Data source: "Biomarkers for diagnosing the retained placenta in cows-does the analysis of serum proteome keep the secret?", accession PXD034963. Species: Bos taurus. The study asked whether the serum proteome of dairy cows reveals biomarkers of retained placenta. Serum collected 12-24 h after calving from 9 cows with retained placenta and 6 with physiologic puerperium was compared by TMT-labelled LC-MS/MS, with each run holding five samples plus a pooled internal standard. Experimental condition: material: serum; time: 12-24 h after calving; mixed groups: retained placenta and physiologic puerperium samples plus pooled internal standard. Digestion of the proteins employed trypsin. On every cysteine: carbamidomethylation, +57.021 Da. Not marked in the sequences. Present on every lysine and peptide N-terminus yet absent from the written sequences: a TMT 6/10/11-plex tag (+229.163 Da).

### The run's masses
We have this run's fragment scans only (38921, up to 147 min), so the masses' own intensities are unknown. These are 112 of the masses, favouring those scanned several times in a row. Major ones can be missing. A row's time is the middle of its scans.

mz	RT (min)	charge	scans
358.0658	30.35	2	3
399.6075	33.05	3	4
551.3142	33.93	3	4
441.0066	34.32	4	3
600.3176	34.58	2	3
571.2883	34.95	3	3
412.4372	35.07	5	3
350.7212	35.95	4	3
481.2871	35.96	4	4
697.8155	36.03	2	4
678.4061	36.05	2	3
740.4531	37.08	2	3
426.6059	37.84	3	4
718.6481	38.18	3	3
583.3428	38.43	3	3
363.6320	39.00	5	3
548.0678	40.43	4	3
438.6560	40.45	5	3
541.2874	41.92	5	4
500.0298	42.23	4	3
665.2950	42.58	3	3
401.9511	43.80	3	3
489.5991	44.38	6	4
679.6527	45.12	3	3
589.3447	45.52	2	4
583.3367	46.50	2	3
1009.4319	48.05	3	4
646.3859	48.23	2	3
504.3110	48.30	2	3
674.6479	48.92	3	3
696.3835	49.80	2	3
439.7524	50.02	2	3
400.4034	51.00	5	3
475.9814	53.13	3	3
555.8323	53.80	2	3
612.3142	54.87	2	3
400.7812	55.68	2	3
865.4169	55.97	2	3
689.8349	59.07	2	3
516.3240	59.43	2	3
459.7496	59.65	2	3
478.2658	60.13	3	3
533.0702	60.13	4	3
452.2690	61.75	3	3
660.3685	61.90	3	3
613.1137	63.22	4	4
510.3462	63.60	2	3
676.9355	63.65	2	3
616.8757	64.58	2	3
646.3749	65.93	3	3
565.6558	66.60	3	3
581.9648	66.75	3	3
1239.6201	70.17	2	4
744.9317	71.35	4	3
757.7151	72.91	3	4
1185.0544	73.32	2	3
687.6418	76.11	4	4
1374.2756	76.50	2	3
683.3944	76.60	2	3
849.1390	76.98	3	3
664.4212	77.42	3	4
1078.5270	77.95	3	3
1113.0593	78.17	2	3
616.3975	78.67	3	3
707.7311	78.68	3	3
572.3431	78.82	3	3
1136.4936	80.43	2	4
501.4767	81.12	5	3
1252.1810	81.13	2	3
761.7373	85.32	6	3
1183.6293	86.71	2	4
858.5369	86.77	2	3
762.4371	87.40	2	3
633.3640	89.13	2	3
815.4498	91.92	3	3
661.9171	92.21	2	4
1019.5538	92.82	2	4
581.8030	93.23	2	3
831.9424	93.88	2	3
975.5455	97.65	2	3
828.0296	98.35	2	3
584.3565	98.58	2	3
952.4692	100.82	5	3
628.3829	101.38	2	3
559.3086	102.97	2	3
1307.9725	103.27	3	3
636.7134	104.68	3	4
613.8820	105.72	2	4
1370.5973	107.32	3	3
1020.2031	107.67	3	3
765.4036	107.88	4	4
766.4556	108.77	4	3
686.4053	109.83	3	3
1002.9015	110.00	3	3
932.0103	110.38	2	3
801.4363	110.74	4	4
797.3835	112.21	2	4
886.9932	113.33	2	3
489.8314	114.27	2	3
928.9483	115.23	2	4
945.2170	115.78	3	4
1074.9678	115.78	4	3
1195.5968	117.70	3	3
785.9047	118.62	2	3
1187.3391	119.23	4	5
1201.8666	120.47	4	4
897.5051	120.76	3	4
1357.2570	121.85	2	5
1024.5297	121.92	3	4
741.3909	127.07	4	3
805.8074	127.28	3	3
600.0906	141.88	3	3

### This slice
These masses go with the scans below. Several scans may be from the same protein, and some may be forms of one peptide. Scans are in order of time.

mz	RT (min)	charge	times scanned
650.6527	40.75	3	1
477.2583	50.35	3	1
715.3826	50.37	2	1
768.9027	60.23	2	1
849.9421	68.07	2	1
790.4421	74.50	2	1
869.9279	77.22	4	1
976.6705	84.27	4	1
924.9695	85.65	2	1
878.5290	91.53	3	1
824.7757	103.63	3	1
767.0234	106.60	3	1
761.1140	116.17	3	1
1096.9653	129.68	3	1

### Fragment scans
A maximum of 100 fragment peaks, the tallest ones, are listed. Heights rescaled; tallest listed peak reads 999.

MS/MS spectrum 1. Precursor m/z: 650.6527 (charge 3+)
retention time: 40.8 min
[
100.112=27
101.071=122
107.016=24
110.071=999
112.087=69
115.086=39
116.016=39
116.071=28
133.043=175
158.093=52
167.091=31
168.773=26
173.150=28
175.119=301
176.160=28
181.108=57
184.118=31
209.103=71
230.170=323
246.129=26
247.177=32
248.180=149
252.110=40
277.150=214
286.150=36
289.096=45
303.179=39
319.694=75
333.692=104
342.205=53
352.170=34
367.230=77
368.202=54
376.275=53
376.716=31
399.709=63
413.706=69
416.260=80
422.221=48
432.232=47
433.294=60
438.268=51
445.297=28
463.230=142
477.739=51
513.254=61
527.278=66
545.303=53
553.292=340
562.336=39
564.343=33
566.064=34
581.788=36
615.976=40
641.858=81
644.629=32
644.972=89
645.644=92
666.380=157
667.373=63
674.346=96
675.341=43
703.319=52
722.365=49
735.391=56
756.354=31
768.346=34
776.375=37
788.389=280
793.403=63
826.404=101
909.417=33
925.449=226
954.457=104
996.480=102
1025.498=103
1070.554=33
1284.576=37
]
Peptide call: HADLCQAHNEELQR, probability 0.99
Protein: Afamin (AFM, G3MYZ3)
Fragment assignments: 101.07 Imm-Q | 110.07 Imm-H | 112.09 Imm-R-NH3 | 133.04 Imm-C(cam) | 158.09 y1-NH3 | 175.12 y1 | 181.11 int. AH-CO | 184.12 b1 2+ | 209.10 int. AH | 230.17 whole tag | 252.11 int. HN | 277.15 b3 2+ | 286.15 y2-NH3 | 289.10 int. CQ | 303.18 y2 | 333.69 b4 2+ | 367.23 b1 | 413.71 b5 2+ | 416.26 y3 | 438.27 b2 | 463.23 y7 2+ | 477.74 b6 2+ | 513.25 b7 2+ | 545.30 y4 | 553.29 b3 | 581.79 b8 2+ | 644.97 parent-NH3 3+ | 666.38 b4 | 674.35 y5 | 703.32 b10 2+ | 788.39 y6 | 826.40 b5 | 925.45 y7 | 954.46 b6 | 996.48 y8 | 1025.50 b7 | 1284.58 y10

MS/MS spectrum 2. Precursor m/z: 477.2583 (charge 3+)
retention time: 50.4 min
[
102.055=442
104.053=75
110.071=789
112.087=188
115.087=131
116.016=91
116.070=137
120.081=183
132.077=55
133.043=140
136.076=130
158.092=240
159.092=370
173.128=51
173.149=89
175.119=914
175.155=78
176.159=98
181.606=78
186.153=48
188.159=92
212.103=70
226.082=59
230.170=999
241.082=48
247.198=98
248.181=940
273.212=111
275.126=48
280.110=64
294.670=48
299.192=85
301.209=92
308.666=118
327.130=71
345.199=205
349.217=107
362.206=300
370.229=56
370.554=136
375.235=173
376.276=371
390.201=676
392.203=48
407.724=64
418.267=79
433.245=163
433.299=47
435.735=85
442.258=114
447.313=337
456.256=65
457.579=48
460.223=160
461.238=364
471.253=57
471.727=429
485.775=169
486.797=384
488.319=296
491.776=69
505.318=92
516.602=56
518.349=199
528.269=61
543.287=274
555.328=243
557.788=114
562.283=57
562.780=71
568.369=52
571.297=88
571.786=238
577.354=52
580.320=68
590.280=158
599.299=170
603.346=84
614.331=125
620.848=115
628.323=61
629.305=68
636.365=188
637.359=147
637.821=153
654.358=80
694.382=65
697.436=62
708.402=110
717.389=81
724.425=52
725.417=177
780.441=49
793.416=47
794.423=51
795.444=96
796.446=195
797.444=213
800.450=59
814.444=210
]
Peptide call: DDRPNDLSLR, probability 0.99
Protein: Afamin (AFM, G3MYZ3)
Fragment assignments: 112.09 Imm-R-NH3 | 158.09 y1-NH3 | 175.12 y1 | 230.17 whole tag | 308.67 b3 2+ | 327.13 int. PND | 345.20 b1 | 375.24 y3 | 407.72 y7 2+ | 460.22 b2 | 471.25 parent-H2O 3+ | 471.73 b6 2+ | 485.78 y8 2+ | 488.32 y4 | 528.27 b7 2+ | 543.29 y9 2+ | 562.78 b8-H2O 2+ | 571.79 b8 2+ | 599.30 b3-NH3 | 603.35 y5 | 628.32 b9 2+ | 717.39 y6 | 814.44 y7

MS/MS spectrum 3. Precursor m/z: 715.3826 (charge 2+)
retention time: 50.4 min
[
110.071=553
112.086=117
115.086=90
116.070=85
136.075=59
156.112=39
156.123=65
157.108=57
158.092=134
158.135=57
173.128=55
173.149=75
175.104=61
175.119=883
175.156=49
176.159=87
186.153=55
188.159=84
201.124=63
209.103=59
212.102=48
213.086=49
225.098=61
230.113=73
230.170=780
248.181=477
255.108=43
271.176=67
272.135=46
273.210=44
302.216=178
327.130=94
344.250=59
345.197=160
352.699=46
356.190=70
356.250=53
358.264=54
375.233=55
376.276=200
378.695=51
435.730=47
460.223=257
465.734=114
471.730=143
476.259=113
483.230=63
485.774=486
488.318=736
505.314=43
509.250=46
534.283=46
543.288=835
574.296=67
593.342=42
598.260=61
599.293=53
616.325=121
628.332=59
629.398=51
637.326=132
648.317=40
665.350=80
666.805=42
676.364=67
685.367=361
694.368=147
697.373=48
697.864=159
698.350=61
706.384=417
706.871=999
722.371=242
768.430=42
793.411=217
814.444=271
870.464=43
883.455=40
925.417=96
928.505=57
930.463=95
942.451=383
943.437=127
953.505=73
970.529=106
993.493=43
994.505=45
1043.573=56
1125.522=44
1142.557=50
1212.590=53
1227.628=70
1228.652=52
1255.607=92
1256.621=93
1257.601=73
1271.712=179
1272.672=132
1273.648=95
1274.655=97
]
The same neutral mass as scan 2, at another charge and at about the same time. Shared peaks include that scan's b6 2+, b9 2+, y1, y3, y4, y7, y8 2+ and y9 2+.
Peptide call: DDRPNDLSLR, probability 0.99
Protein: Afamin (AFM, G3MYZ3)
Fragment assignments: 112.09 Imm-R-NH3 | 157.11 y1-H2O | 158.09 y1-NH3 | 173.13 int. LS-CO | 175.12 y1 | 201.12 int. LS | 212.10 int. PN | 230.17 whole tag | 271.18 y2-NH3 | 272.14 int. DR | 327.13 int. PND | 345.20 b1 | 375.23 y3 | 460.22 b2 | 471.73 b6 2+ | 483.23 int. DRPN | 485.77 y8 2+ | 488.32 y4 | 534.28 y9-H2O 2+ | 543.29 y9 2+ | 599.29 b3-NH3 | 616.33 b3 | 628.33 b9 2+ | 706.38 parent-H2O 2+ | 706.87 parent-NH3 2+ | 814.44 y7 | 925.42 b6-NH3 | 942.45 b6 | 953.51 y8-NH3 | 970.53 y8 | 1125.52 b8-NH3 | 1142.56 b8

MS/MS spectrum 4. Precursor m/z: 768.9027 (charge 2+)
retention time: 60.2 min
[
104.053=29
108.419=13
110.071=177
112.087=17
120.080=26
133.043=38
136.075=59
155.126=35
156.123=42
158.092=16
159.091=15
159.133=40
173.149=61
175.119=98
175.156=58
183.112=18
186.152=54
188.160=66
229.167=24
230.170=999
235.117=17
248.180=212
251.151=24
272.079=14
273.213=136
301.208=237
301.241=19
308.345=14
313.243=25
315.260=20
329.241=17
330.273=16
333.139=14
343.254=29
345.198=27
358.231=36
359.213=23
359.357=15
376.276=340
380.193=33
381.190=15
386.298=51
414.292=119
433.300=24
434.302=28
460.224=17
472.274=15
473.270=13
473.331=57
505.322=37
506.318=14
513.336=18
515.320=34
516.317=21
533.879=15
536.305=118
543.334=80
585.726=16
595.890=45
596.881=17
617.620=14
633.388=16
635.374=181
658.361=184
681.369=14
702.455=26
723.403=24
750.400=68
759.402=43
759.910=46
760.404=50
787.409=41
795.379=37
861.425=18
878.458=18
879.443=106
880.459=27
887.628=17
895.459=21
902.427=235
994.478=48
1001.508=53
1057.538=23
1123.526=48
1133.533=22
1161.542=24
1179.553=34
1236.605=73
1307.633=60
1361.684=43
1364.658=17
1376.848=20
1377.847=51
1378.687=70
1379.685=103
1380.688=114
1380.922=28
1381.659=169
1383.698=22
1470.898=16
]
Peptide call: ALEDEDVCK, probability 0.99
Protein: Selenoprotein P (SELENOP, P49907)
Fragment assignments: 133.04 Imm-C(cam) | 230.17 whole tag | 273.21 a1 | 301.21 b1 | 376.28 y1 | 386.30 a2 | 414.29 b2 | 536.31 y2 | 543.33 b3 | 635.37 y3 | 658.36 b4 | 750.40 y4 | 759.91 parent-H2O 2+ | 787.41 b5 | 861.43 y5-H2O | 879.44 y5 | 902.43 b6 | 994.48 y6 | 1001.51 b7 | 1123.53 y7 | 1133.53 a8 | 1161.54 b8 | 1236.61 y8

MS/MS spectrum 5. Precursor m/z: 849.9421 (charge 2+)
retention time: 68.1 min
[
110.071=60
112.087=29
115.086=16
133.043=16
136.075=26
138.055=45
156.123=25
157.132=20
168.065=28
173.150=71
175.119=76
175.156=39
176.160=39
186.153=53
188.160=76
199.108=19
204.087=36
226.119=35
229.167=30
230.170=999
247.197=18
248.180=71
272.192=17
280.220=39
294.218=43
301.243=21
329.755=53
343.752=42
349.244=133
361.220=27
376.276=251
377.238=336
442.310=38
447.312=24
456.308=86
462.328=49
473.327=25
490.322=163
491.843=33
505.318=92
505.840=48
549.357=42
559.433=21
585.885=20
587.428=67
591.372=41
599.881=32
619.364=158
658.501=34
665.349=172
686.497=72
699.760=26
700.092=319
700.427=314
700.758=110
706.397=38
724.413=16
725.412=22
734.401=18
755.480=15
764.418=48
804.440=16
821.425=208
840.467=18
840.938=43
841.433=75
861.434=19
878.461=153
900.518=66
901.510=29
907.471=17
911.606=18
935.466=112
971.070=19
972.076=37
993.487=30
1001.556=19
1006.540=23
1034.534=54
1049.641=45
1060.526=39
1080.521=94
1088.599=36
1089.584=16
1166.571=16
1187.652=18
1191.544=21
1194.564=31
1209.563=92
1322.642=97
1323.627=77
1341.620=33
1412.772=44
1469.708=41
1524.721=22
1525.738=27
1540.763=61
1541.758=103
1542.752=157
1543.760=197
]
Peptide call: FIESDNVCEK, probability 0.99
Protein: Afamin (AFM, G3MYZ3)
Fragment assignments: 133.04 Imm-C(cam) | 230.17 whole tag | 349.24 a1 | 376.28 y1 | 377.24 b1 | 462.33 a2 | 490.32 b2 | 505.32 y2 | 591.37 a3 | 619.36 b3 | 665.35 y3 | 706.40 b4 | 764.42 y4 | 821.43 b5 | 840.94 parent-H2O 2+ | 841.43 parent-NH3 2+ | 861.43 y5-NH3 | 878.46 y5 | 907.47 a6 | 935.47 b6 | 993.49 y6 | 1006.54 a7 | 1034.53 b7 | 1080.52 y7 | 1166.57 a8 | 1191.54 y8-H2O | 1194.56 b8 | 1209.56 y8 | 1322.64 y9

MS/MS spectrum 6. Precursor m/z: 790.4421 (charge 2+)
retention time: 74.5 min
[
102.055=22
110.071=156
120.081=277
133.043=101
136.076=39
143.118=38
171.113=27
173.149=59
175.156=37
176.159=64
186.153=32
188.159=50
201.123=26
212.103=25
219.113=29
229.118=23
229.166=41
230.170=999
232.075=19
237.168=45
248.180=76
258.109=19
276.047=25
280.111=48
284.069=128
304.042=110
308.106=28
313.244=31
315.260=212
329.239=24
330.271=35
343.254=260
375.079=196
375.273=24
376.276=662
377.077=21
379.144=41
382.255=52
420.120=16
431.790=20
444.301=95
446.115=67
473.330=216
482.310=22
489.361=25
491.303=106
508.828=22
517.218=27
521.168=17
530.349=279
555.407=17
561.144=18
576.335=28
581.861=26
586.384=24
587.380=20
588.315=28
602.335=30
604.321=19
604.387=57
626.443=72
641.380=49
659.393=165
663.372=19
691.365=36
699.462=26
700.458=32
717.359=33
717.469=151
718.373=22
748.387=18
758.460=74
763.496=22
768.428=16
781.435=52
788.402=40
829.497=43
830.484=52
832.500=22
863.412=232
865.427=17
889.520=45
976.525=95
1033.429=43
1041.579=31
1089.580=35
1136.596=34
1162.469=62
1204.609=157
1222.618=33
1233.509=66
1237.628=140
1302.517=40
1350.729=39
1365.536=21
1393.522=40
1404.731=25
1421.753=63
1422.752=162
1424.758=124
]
Peptide call: ITCSGDLLDK, probability 0.99
Protein: Ig-like domain-containing protein (A6QM09)
Fragment assignments: 133.04 Imm-C(cam) | 230.17 whole tag | 315.26 a1 | 343.25 b1 | 376.28 y1 | 420.12 int. CSGD | 444.30 b2 | 491.30 y2 | 576.34 a3 | 604.39 y3 | 663.37 a4 | 691.37 b4 | 699.46 y4-H2O | 717.47 y4 | 748.39 b5 | 781.44 parent-H2O 2+ | 832.50 y5 | 863.41 b6 | 889.52 y6 | 1089.58 b8 | 1204.61 b9 | 1237.63 y9

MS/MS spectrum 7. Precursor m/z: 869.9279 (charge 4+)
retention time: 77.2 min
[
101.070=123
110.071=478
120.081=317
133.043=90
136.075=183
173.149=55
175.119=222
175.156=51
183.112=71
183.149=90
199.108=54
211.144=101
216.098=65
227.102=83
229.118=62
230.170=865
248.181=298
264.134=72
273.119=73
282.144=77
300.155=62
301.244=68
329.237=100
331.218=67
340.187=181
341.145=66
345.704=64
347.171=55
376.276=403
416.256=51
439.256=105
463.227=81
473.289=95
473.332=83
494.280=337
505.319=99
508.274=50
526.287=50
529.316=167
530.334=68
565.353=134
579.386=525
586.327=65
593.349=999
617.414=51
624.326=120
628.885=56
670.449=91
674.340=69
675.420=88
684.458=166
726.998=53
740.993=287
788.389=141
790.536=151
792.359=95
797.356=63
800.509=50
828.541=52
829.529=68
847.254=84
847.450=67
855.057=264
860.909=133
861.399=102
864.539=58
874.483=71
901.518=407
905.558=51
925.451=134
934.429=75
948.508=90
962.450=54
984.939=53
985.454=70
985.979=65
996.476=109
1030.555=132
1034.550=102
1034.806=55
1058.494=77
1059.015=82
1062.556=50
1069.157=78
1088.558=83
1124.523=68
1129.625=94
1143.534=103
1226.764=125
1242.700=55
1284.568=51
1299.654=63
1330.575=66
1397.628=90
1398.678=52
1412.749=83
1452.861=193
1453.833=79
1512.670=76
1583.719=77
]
Peptide call: TYVPPSTSQGLFTFHADLCQAHNEELQR picked at isotope +1, probability 0.99
Protein: Afamin (AFM, G3MYZ3)
Fragment assignments: 101.07 Imm-Q | 110.07 Imm-H | 120.08 Imm-F | 133.04 Imm-C(cam) | 136.08 Imm-Y | 175.12 y1 | 230.17 whole tag | 264.13 int. PPS-H2O | 273.12 int. SQG | 282.14 int. PPS | 300.16 int. ADL | 331.22 b1 | 416.26 y3 | 463.23 y7 2+ | 494.28 b2 | 565.35 a3 | 593.35 b3 | 674.34 y5 | 788.39 y6 | 792.36 y13 2+ | 860.91 y14 2+ | 874.48 b6 | 925.45 y7 | 934.43 y15 2+ | 984.94 y16 2+ | 996.48 y8 | 1058.49 y17 2+ | 1062.56 b8 | 1124.52 y9 | 1143.53 y19 2+ | 1284.57 y10 | 1512.67 y12 | 1583.72 y13

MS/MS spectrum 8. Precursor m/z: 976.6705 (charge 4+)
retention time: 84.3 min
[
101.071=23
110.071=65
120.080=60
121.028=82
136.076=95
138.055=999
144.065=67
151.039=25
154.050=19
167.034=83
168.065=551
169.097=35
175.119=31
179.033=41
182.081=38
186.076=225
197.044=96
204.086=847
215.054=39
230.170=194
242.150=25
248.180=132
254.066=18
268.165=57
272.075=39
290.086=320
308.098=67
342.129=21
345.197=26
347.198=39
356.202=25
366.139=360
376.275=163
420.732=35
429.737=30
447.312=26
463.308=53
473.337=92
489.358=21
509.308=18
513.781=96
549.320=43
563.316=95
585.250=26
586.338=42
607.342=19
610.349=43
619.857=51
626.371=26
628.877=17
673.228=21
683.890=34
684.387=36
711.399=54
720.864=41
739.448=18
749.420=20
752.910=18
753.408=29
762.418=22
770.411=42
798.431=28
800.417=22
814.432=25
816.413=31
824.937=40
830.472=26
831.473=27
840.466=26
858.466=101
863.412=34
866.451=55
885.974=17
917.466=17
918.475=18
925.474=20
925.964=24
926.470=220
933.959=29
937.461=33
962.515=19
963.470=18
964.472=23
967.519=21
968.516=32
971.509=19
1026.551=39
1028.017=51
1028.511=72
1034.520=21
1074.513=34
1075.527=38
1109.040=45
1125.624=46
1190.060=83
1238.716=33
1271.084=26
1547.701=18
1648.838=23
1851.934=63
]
Peptide call: LEQN[Glycan:HexNAc5Hex7Fuc1NeuGc1]GSPLGR picked at isotope +1, probability 0.90
Protein: DNA-binding protein SATB (SATB1, A7MB41)
Fragment assignments: 101.07 Imm-Q | 138.06 ox HexNAc fragment | 144.07 ox HexNAc fragment | 168.07 ox HexNAc-2H2O | 175.12 y1 | 186.08 ox HexNAc-H2O | 204.09 ox HexNAc | 230.17 whole tag | 268.17 int. PLG | 290.09 ox NeuGc-H2O | 308.10 ox NeuGc | 366.14 ox HexHexNAc | 586.34 y6 | 753.41 b5-H2O | 824.94 Y1+Fuc 2+ | 858.47 b6 | 926.47 Y2+Fuc 2+ | 1125.62 b9 | 1648.84 Y1+Fuc | 1851.93 Y2+Fuc

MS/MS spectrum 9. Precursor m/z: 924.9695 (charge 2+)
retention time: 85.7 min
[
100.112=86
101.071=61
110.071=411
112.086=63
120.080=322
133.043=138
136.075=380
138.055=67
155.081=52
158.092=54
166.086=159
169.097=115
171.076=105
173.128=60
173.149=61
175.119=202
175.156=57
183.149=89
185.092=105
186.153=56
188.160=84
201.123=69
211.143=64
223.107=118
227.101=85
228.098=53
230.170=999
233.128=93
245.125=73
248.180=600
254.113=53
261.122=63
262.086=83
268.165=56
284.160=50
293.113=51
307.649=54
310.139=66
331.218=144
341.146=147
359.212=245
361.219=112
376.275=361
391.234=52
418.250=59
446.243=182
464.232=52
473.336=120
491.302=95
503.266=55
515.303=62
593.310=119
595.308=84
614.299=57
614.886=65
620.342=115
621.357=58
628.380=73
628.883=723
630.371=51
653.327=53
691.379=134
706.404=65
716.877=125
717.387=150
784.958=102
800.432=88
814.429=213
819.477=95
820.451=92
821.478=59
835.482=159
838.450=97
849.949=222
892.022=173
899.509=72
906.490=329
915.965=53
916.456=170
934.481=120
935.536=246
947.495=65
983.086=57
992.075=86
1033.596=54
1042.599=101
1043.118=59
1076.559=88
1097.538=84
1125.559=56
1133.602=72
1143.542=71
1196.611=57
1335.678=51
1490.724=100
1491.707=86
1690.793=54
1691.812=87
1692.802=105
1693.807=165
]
Peptide call: ESFLNNYVYEVSR, probability 0.99
Protein: Afamin (AFM, G3MYZ3)
Fragment assignments: 112.09 Imm-R-NH3 | 120.08 Imm-F | 136.08 Imm-Y | 158.09 y1-NH3 | 175.12 y1 | 230.17 whole tag | 245.13 y2-NH3 | 331.22 a1 | 359.21 b1 | 361.22 y3 | 418.25 a2 | 446.24 b2 | 593.31 b3 | 653.33 y5 | 706.40 b4 | 906.49 a6 | 915.97 parent-H2O 2+ | 916.46 parent-NH3 2+ | 934.48 b6 | 1097.54 b7 | 1143.54 y9 | 1196.61 b8 | 1490.72 y12
Further peaks fit a co-eluting peptide: SHCIAEVEKDAIPENLPPLTADFAEDK (4+, m/z 924.99): 376.28 y1 | 491.30 y2 | 620.34 y3 | 691.38 y4 | 838.45 y5 | 1125.56 y8

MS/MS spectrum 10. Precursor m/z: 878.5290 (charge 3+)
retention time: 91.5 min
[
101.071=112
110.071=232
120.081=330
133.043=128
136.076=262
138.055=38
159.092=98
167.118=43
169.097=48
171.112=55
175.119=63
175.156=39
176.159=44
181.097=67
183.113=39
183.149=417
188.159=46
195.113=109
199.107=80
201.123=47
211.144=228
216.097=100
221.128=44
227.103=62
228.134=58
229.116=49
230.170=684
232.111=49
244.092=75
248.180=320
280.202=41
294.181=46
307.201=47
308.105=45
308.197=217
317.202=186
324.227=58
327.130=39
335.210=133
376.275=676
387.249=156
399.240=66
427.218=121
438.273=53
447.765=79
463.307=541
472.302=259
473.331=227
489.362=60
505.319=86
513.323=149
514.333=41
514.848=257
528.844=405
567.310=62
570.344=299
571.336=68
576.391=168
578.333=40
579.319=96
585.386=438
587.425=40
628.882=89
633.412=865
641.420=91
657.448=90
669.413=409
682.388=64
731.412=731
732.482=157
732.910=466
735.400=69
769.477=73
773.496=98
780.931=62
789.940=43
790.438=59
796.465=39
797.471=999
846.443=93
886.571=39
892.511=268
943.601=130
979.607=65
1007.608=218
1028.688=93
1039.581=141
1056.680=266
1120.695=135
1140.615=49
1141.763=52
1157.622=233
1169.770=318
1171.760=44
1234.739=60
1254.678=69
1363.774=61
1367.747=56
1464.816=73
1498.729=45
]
Peptide call: KADIGLLPPLPTLDPEEK, probability 0.99
Protein: Afamin (AFM, G3MYZ3)
Fragment assignments: 230.17 whole tag | 308.20 int. LPP | 324.23 int. LLP | 376.28 y1 | 387.25 b3 2+ | 427.22 int. PTLD | 472.30 b5 2+ | 505.32 y2 | 528.84 b6 2+ | 579.32 y8 2+ | 585.39 b7 2+ | 587.43 b1 | 731.41 y4 | 732.91 y11 2+ | 773.50 b3 | 780.93 y12-NH3 2+ | 846.44 y5 | 886.57 b4 | 943.60 b5 | 1028.69 a6 | 1056.68 b6 | 1141.76 a7 | 1157.62 y8 | 1169.77 b7 | 1367.75 y10 | 1464.82 y11

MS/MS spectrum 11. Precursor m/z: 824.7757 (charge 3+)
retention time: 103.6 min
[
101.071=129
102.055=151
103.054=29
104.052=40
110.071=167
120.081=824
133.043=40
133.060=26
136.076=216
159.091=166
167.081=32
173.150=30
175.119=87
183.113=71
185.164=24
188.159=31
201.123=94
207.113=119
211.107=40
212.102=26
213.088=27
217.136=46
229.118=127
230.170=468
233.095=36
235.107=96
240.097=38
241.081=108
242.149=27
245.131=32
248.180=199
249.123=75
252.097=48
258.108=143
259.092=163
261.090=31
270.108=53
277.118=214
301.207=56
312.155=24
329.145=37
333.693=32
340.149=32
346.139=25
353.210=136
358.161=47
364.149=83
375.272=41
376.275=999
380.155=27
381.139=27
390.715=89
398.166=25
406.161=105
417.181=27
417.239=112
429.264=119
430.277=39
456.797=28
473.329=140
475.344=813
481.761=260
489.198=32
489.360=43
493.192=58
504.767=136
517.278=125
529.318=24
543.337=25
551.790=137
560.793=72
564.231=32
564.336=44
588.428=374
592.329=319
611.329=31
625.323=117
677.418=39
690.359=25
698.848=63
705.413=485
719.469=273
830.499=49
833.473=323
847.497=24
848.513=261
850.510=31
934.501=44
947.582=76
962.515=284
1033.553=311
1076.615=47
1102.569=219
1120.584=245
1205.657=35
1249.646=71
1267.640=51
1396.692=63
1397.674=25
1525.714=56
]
Peptide call: AQYIQEASFEEVEMLVK, probability 0.99
Protein: Afamin (AFM, G3MYZ3)
Fragment assignments: 101.07 Imm-Q | 102.06 Imm-E | 104.05 Imm-M | 120.08 Imm-F | 136.08 Imm-Y | 201.12 int. EV-CO | 207.11 int. SF-CO | 211.11 int. EV-H2O | 217.14 int. ML-CO | 229.12 int. EV | 230.17 whole tag | 233.10 int. EM-CO | 235.11 int. SF | 240.10 int. QE-H2O | 241.08 int. EE-H2O | 242.15 int. IQ | 245.13 int. ML | 249.12 int. FE-CO | 258.11 int. QE | 259.09 int. EE | 261.09 int. EM | 277.12 int. FE | 301.21 b1 | 329.15 int. QEA | 340.15 int. EEV-H2O | 346.14 int. SFE-H2O | 358.16 int. EEV | 364.15 int. SFE | 376.28 y1 | 406.16 int. FEE | 429.26 b2 | 475.34 y2 | 489.20 int. EVEM | 493.19 int. SFEE | 564.34 a3 | 588.43 y3 | 592.33 b3 | 677.42 a4 | 705.41 b4 | 719.47 y4 | 830.50 y5-H2O | 833.47 b5 | 848.51 y5 | 947.58 y6 | 962.52 b6 | 1033.55 b7 | 1076.62 y7 | 1102.57 b8-H2O | 1120.58 b8 | 1205.66 y8 | 1249.65 b9-H2O | 1267.64 b9 | 1396.69 b10

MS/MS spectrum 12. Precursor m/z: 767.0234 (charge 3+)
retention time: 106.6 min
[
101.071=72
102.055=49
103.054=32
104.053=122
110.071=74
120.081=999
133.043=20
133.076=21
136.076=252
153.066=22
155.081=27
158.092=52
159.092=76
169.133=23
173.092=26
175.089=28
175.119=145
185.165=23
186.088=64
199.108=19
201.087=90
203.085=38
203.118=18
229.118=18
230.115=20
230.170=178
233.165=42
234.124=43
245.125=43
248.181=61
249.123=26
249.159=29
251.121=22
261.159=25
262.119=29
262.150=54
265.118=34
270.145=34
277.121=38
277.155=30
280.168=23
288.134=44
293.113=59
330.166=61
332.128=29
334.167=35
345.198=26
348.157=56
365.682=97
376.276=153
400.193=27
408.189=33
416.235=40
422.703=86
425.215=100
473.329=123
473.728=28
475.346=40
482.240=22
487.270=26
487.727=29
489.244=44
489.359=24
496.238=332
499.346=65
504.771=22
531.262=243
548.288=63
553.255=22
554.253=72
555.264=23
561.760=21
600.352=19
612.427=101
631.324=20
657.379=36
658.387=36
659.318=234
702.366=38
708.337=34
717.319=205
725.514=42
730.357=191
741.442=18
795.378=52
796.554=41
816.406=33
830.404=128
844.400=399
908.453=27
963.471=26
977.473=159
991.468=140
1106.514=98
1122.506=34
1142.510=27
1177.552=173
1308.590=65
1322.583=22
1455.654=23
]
Peptide call: DADQANFMAEFLYEYSR, probability 0.99
Protein: Afamin (AFM, G3MYZ3)
Fragment assignments: 101.07 Imm-Q | 102.06 Imm-E | 104.05 Imm-M | 120.08 Imm-F | 136.08 Imm-Y | 158.09 y1-NH3 | 173.09 int. AE-CO | 175.09 int. MA-CO | 175.12 y1 | 186.09 int. AN | 201.09 int. AE | 203.09 int. MA | 230.17 whole tag | 233.17 int. FL-CO | 234.12 int. NF-CO | 245.13 y2-NH3 | 249.12 int. EF-CO | 249.16 int. LY-CO | 261.16 int. FL | 262.12 int. NF | 262.15 y2 | 265.12 int. YE-CO | 277.12 int. EF | 277.16 int. LY | 293.11 int. YE | 332.13 int. MAE | 345.20 b1 | 348.16 int. AEF | 408.19 y3-NH3 | 416.24 b2 | 425.22 y3 | 489.24 y7 2+ | 531.26 b3 | 554.25 y4 | 631.32 a4 | 659.32 b4 | 702.37 a5 | 717.32 y5 | 730.36 b5 | 816.41 a6 | 830.40 y6 | 844.40 b6 | 963.47 a7 | 977.47 y7 | 991.47 b7 | 1106.51 y8 | 1122.51 b8 | 1177.55 y9 | 1308.59 y10 | 1322.58 b10 | 1455.65 y11

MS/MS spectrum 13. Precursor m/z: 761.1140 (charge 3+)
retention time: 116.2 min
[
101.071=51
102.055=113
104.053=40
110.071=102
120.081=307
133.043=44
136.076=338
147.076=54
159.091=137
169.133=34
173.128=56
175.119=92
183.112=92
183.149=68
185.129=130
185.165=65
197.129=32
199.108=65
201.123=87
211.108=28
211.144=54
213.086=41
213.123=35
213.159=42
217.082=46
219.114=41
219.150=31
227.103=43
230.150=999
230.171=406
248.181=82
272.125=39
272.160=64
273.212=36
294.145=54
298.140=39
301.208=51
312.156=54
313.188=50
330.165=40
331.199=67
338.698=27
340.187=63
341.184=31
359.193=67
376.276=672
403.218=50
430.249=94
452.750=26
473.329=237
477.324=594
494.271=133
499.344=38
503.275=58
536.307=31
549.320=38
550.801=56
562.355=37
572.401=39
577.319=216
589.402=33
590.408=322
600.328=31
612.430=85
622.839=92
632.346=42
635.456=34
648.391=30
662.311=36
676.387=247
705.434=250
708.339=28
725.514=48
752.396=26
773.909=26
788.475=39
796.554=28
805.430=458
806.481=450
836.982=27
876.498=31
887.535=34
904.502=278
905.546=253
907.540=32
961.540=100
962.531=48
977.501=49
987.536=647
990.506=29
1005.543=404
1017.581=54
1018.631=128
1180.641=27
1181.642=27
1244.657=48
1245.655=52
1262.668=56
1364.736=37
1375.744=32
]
Peptide call: no peptide assigned

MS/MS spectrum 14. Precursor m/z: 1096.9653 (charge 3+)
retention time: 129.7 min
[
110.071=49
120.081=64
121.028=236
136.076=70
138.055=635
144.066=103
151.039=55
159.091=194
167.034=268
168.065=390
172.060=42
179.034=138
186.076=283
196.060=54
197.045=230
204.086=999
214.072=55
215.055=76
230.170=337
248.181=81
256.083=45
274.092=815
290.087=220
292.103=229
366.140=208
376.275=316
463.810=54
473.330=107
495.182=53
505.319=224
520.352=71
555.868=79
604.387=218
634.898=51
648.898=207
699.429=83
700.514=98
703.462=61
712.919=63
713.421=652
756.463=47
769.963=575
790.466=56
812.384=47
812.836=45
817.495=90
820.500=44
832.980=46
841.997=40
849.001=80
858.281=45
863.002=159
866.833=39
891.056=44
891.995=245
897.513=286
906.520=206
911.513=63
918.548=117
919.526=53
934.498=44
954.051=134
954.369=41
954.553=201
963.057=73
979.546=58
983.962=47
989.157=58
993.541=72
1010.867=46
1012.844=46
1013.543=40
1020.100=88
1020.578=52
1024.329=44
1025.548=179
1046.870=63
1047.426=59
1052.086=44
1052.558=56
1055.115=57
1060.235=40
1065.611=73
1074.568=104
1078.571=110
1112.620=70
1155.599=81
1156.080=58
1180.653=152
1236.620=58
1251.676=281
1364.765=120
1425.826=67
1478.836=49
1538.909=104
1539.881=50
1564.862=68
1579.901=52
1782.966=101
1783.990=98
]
Peptide call: LKPELAGEELWSLLADFTNVVEK, probability 0.99
Protein: Afamin (AFM, G3MYZ3)
Fragment assignments: 120.08 Imm-F | 159.09 Imm-W | 230.17 whole tag | 376.28 y1 | 463.81 b4 2+ | 505.32 y2 | 520.35 b5 2+ | 555.87 b6 2+ | 604.39 y3 | 648.90 b8 2+ | 700.51 b2 | 703.46 y4 | 713.42 b9 2+ | 769.96 b10 2+ | 817.50 y5 | 863.00 b11 2+ | 897.51 b12-H2O 2+ | 906.52 b12 2+ | 918.55 y6 | 954.05 b13-H2O 2+ | 954.55 b13-NH3 2+ | 963.06 b13 2+ | 1052.56 y16-H2O 2+ | 1055.12 b15 2+ | 1065.61 y7 | 1112.62 b16 2+ | 1180.65 y8 | 1251.68 y9 | 1364.77 y10 | 1425.83 b9 | 1538.91 b10 | 1564.86 y12

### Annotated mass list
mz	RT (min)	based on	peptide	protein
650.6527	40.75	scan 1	HADLCQAHNEELQR	AFM
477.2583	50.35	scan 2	DDRPNDLSLR	AFM
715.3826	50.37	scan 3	DDRPNDLSLR	AFM
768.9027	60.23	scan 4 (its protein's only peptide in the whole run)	ALEDEDVCK	SELENOP (rests on one peptide)
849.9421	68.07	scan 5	FIESDNVCEK	AFM
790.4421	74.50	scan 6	ITCSGDLLDK	Ig-like domain-containing protein (A6QM09)
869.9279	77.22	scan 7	TYVPPSTSQGLFTFHADLCQAHNEELQR picked at isotope +1	AFM
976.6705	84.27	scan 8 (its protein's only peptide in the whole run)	LEQN[Glycan:HexNAc5Hex7Fuc1NeuGc1]GSPLGR picked at isotope +1	SATB1 (rests on one peptide)
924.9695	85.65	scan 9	ESFLNNYVYEVSR	AFM
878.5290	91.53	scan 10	KADIGLLPPLPTLDPEEK	AFM
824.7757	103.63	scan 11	AQYIQEASFEEVEMLVK	AFM
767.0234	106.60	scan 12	DADQANFMAEFLYEYSR	AFM
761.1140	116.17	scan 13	no label	-
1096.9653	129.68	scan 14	LKPELAGEELWSLLADFTNVVEK	AFM

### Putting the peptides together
- Scans 1, 2, 3, 5, 7, 9, 10, 11, 12 and 14: 9 peptides of Afamin (AFM, G3MYZ3). These scans cover residues 52-68, 130-147, 156-168, 320-329, 333-342, 344-360, 518-545 and 557-579 of its 604 residues.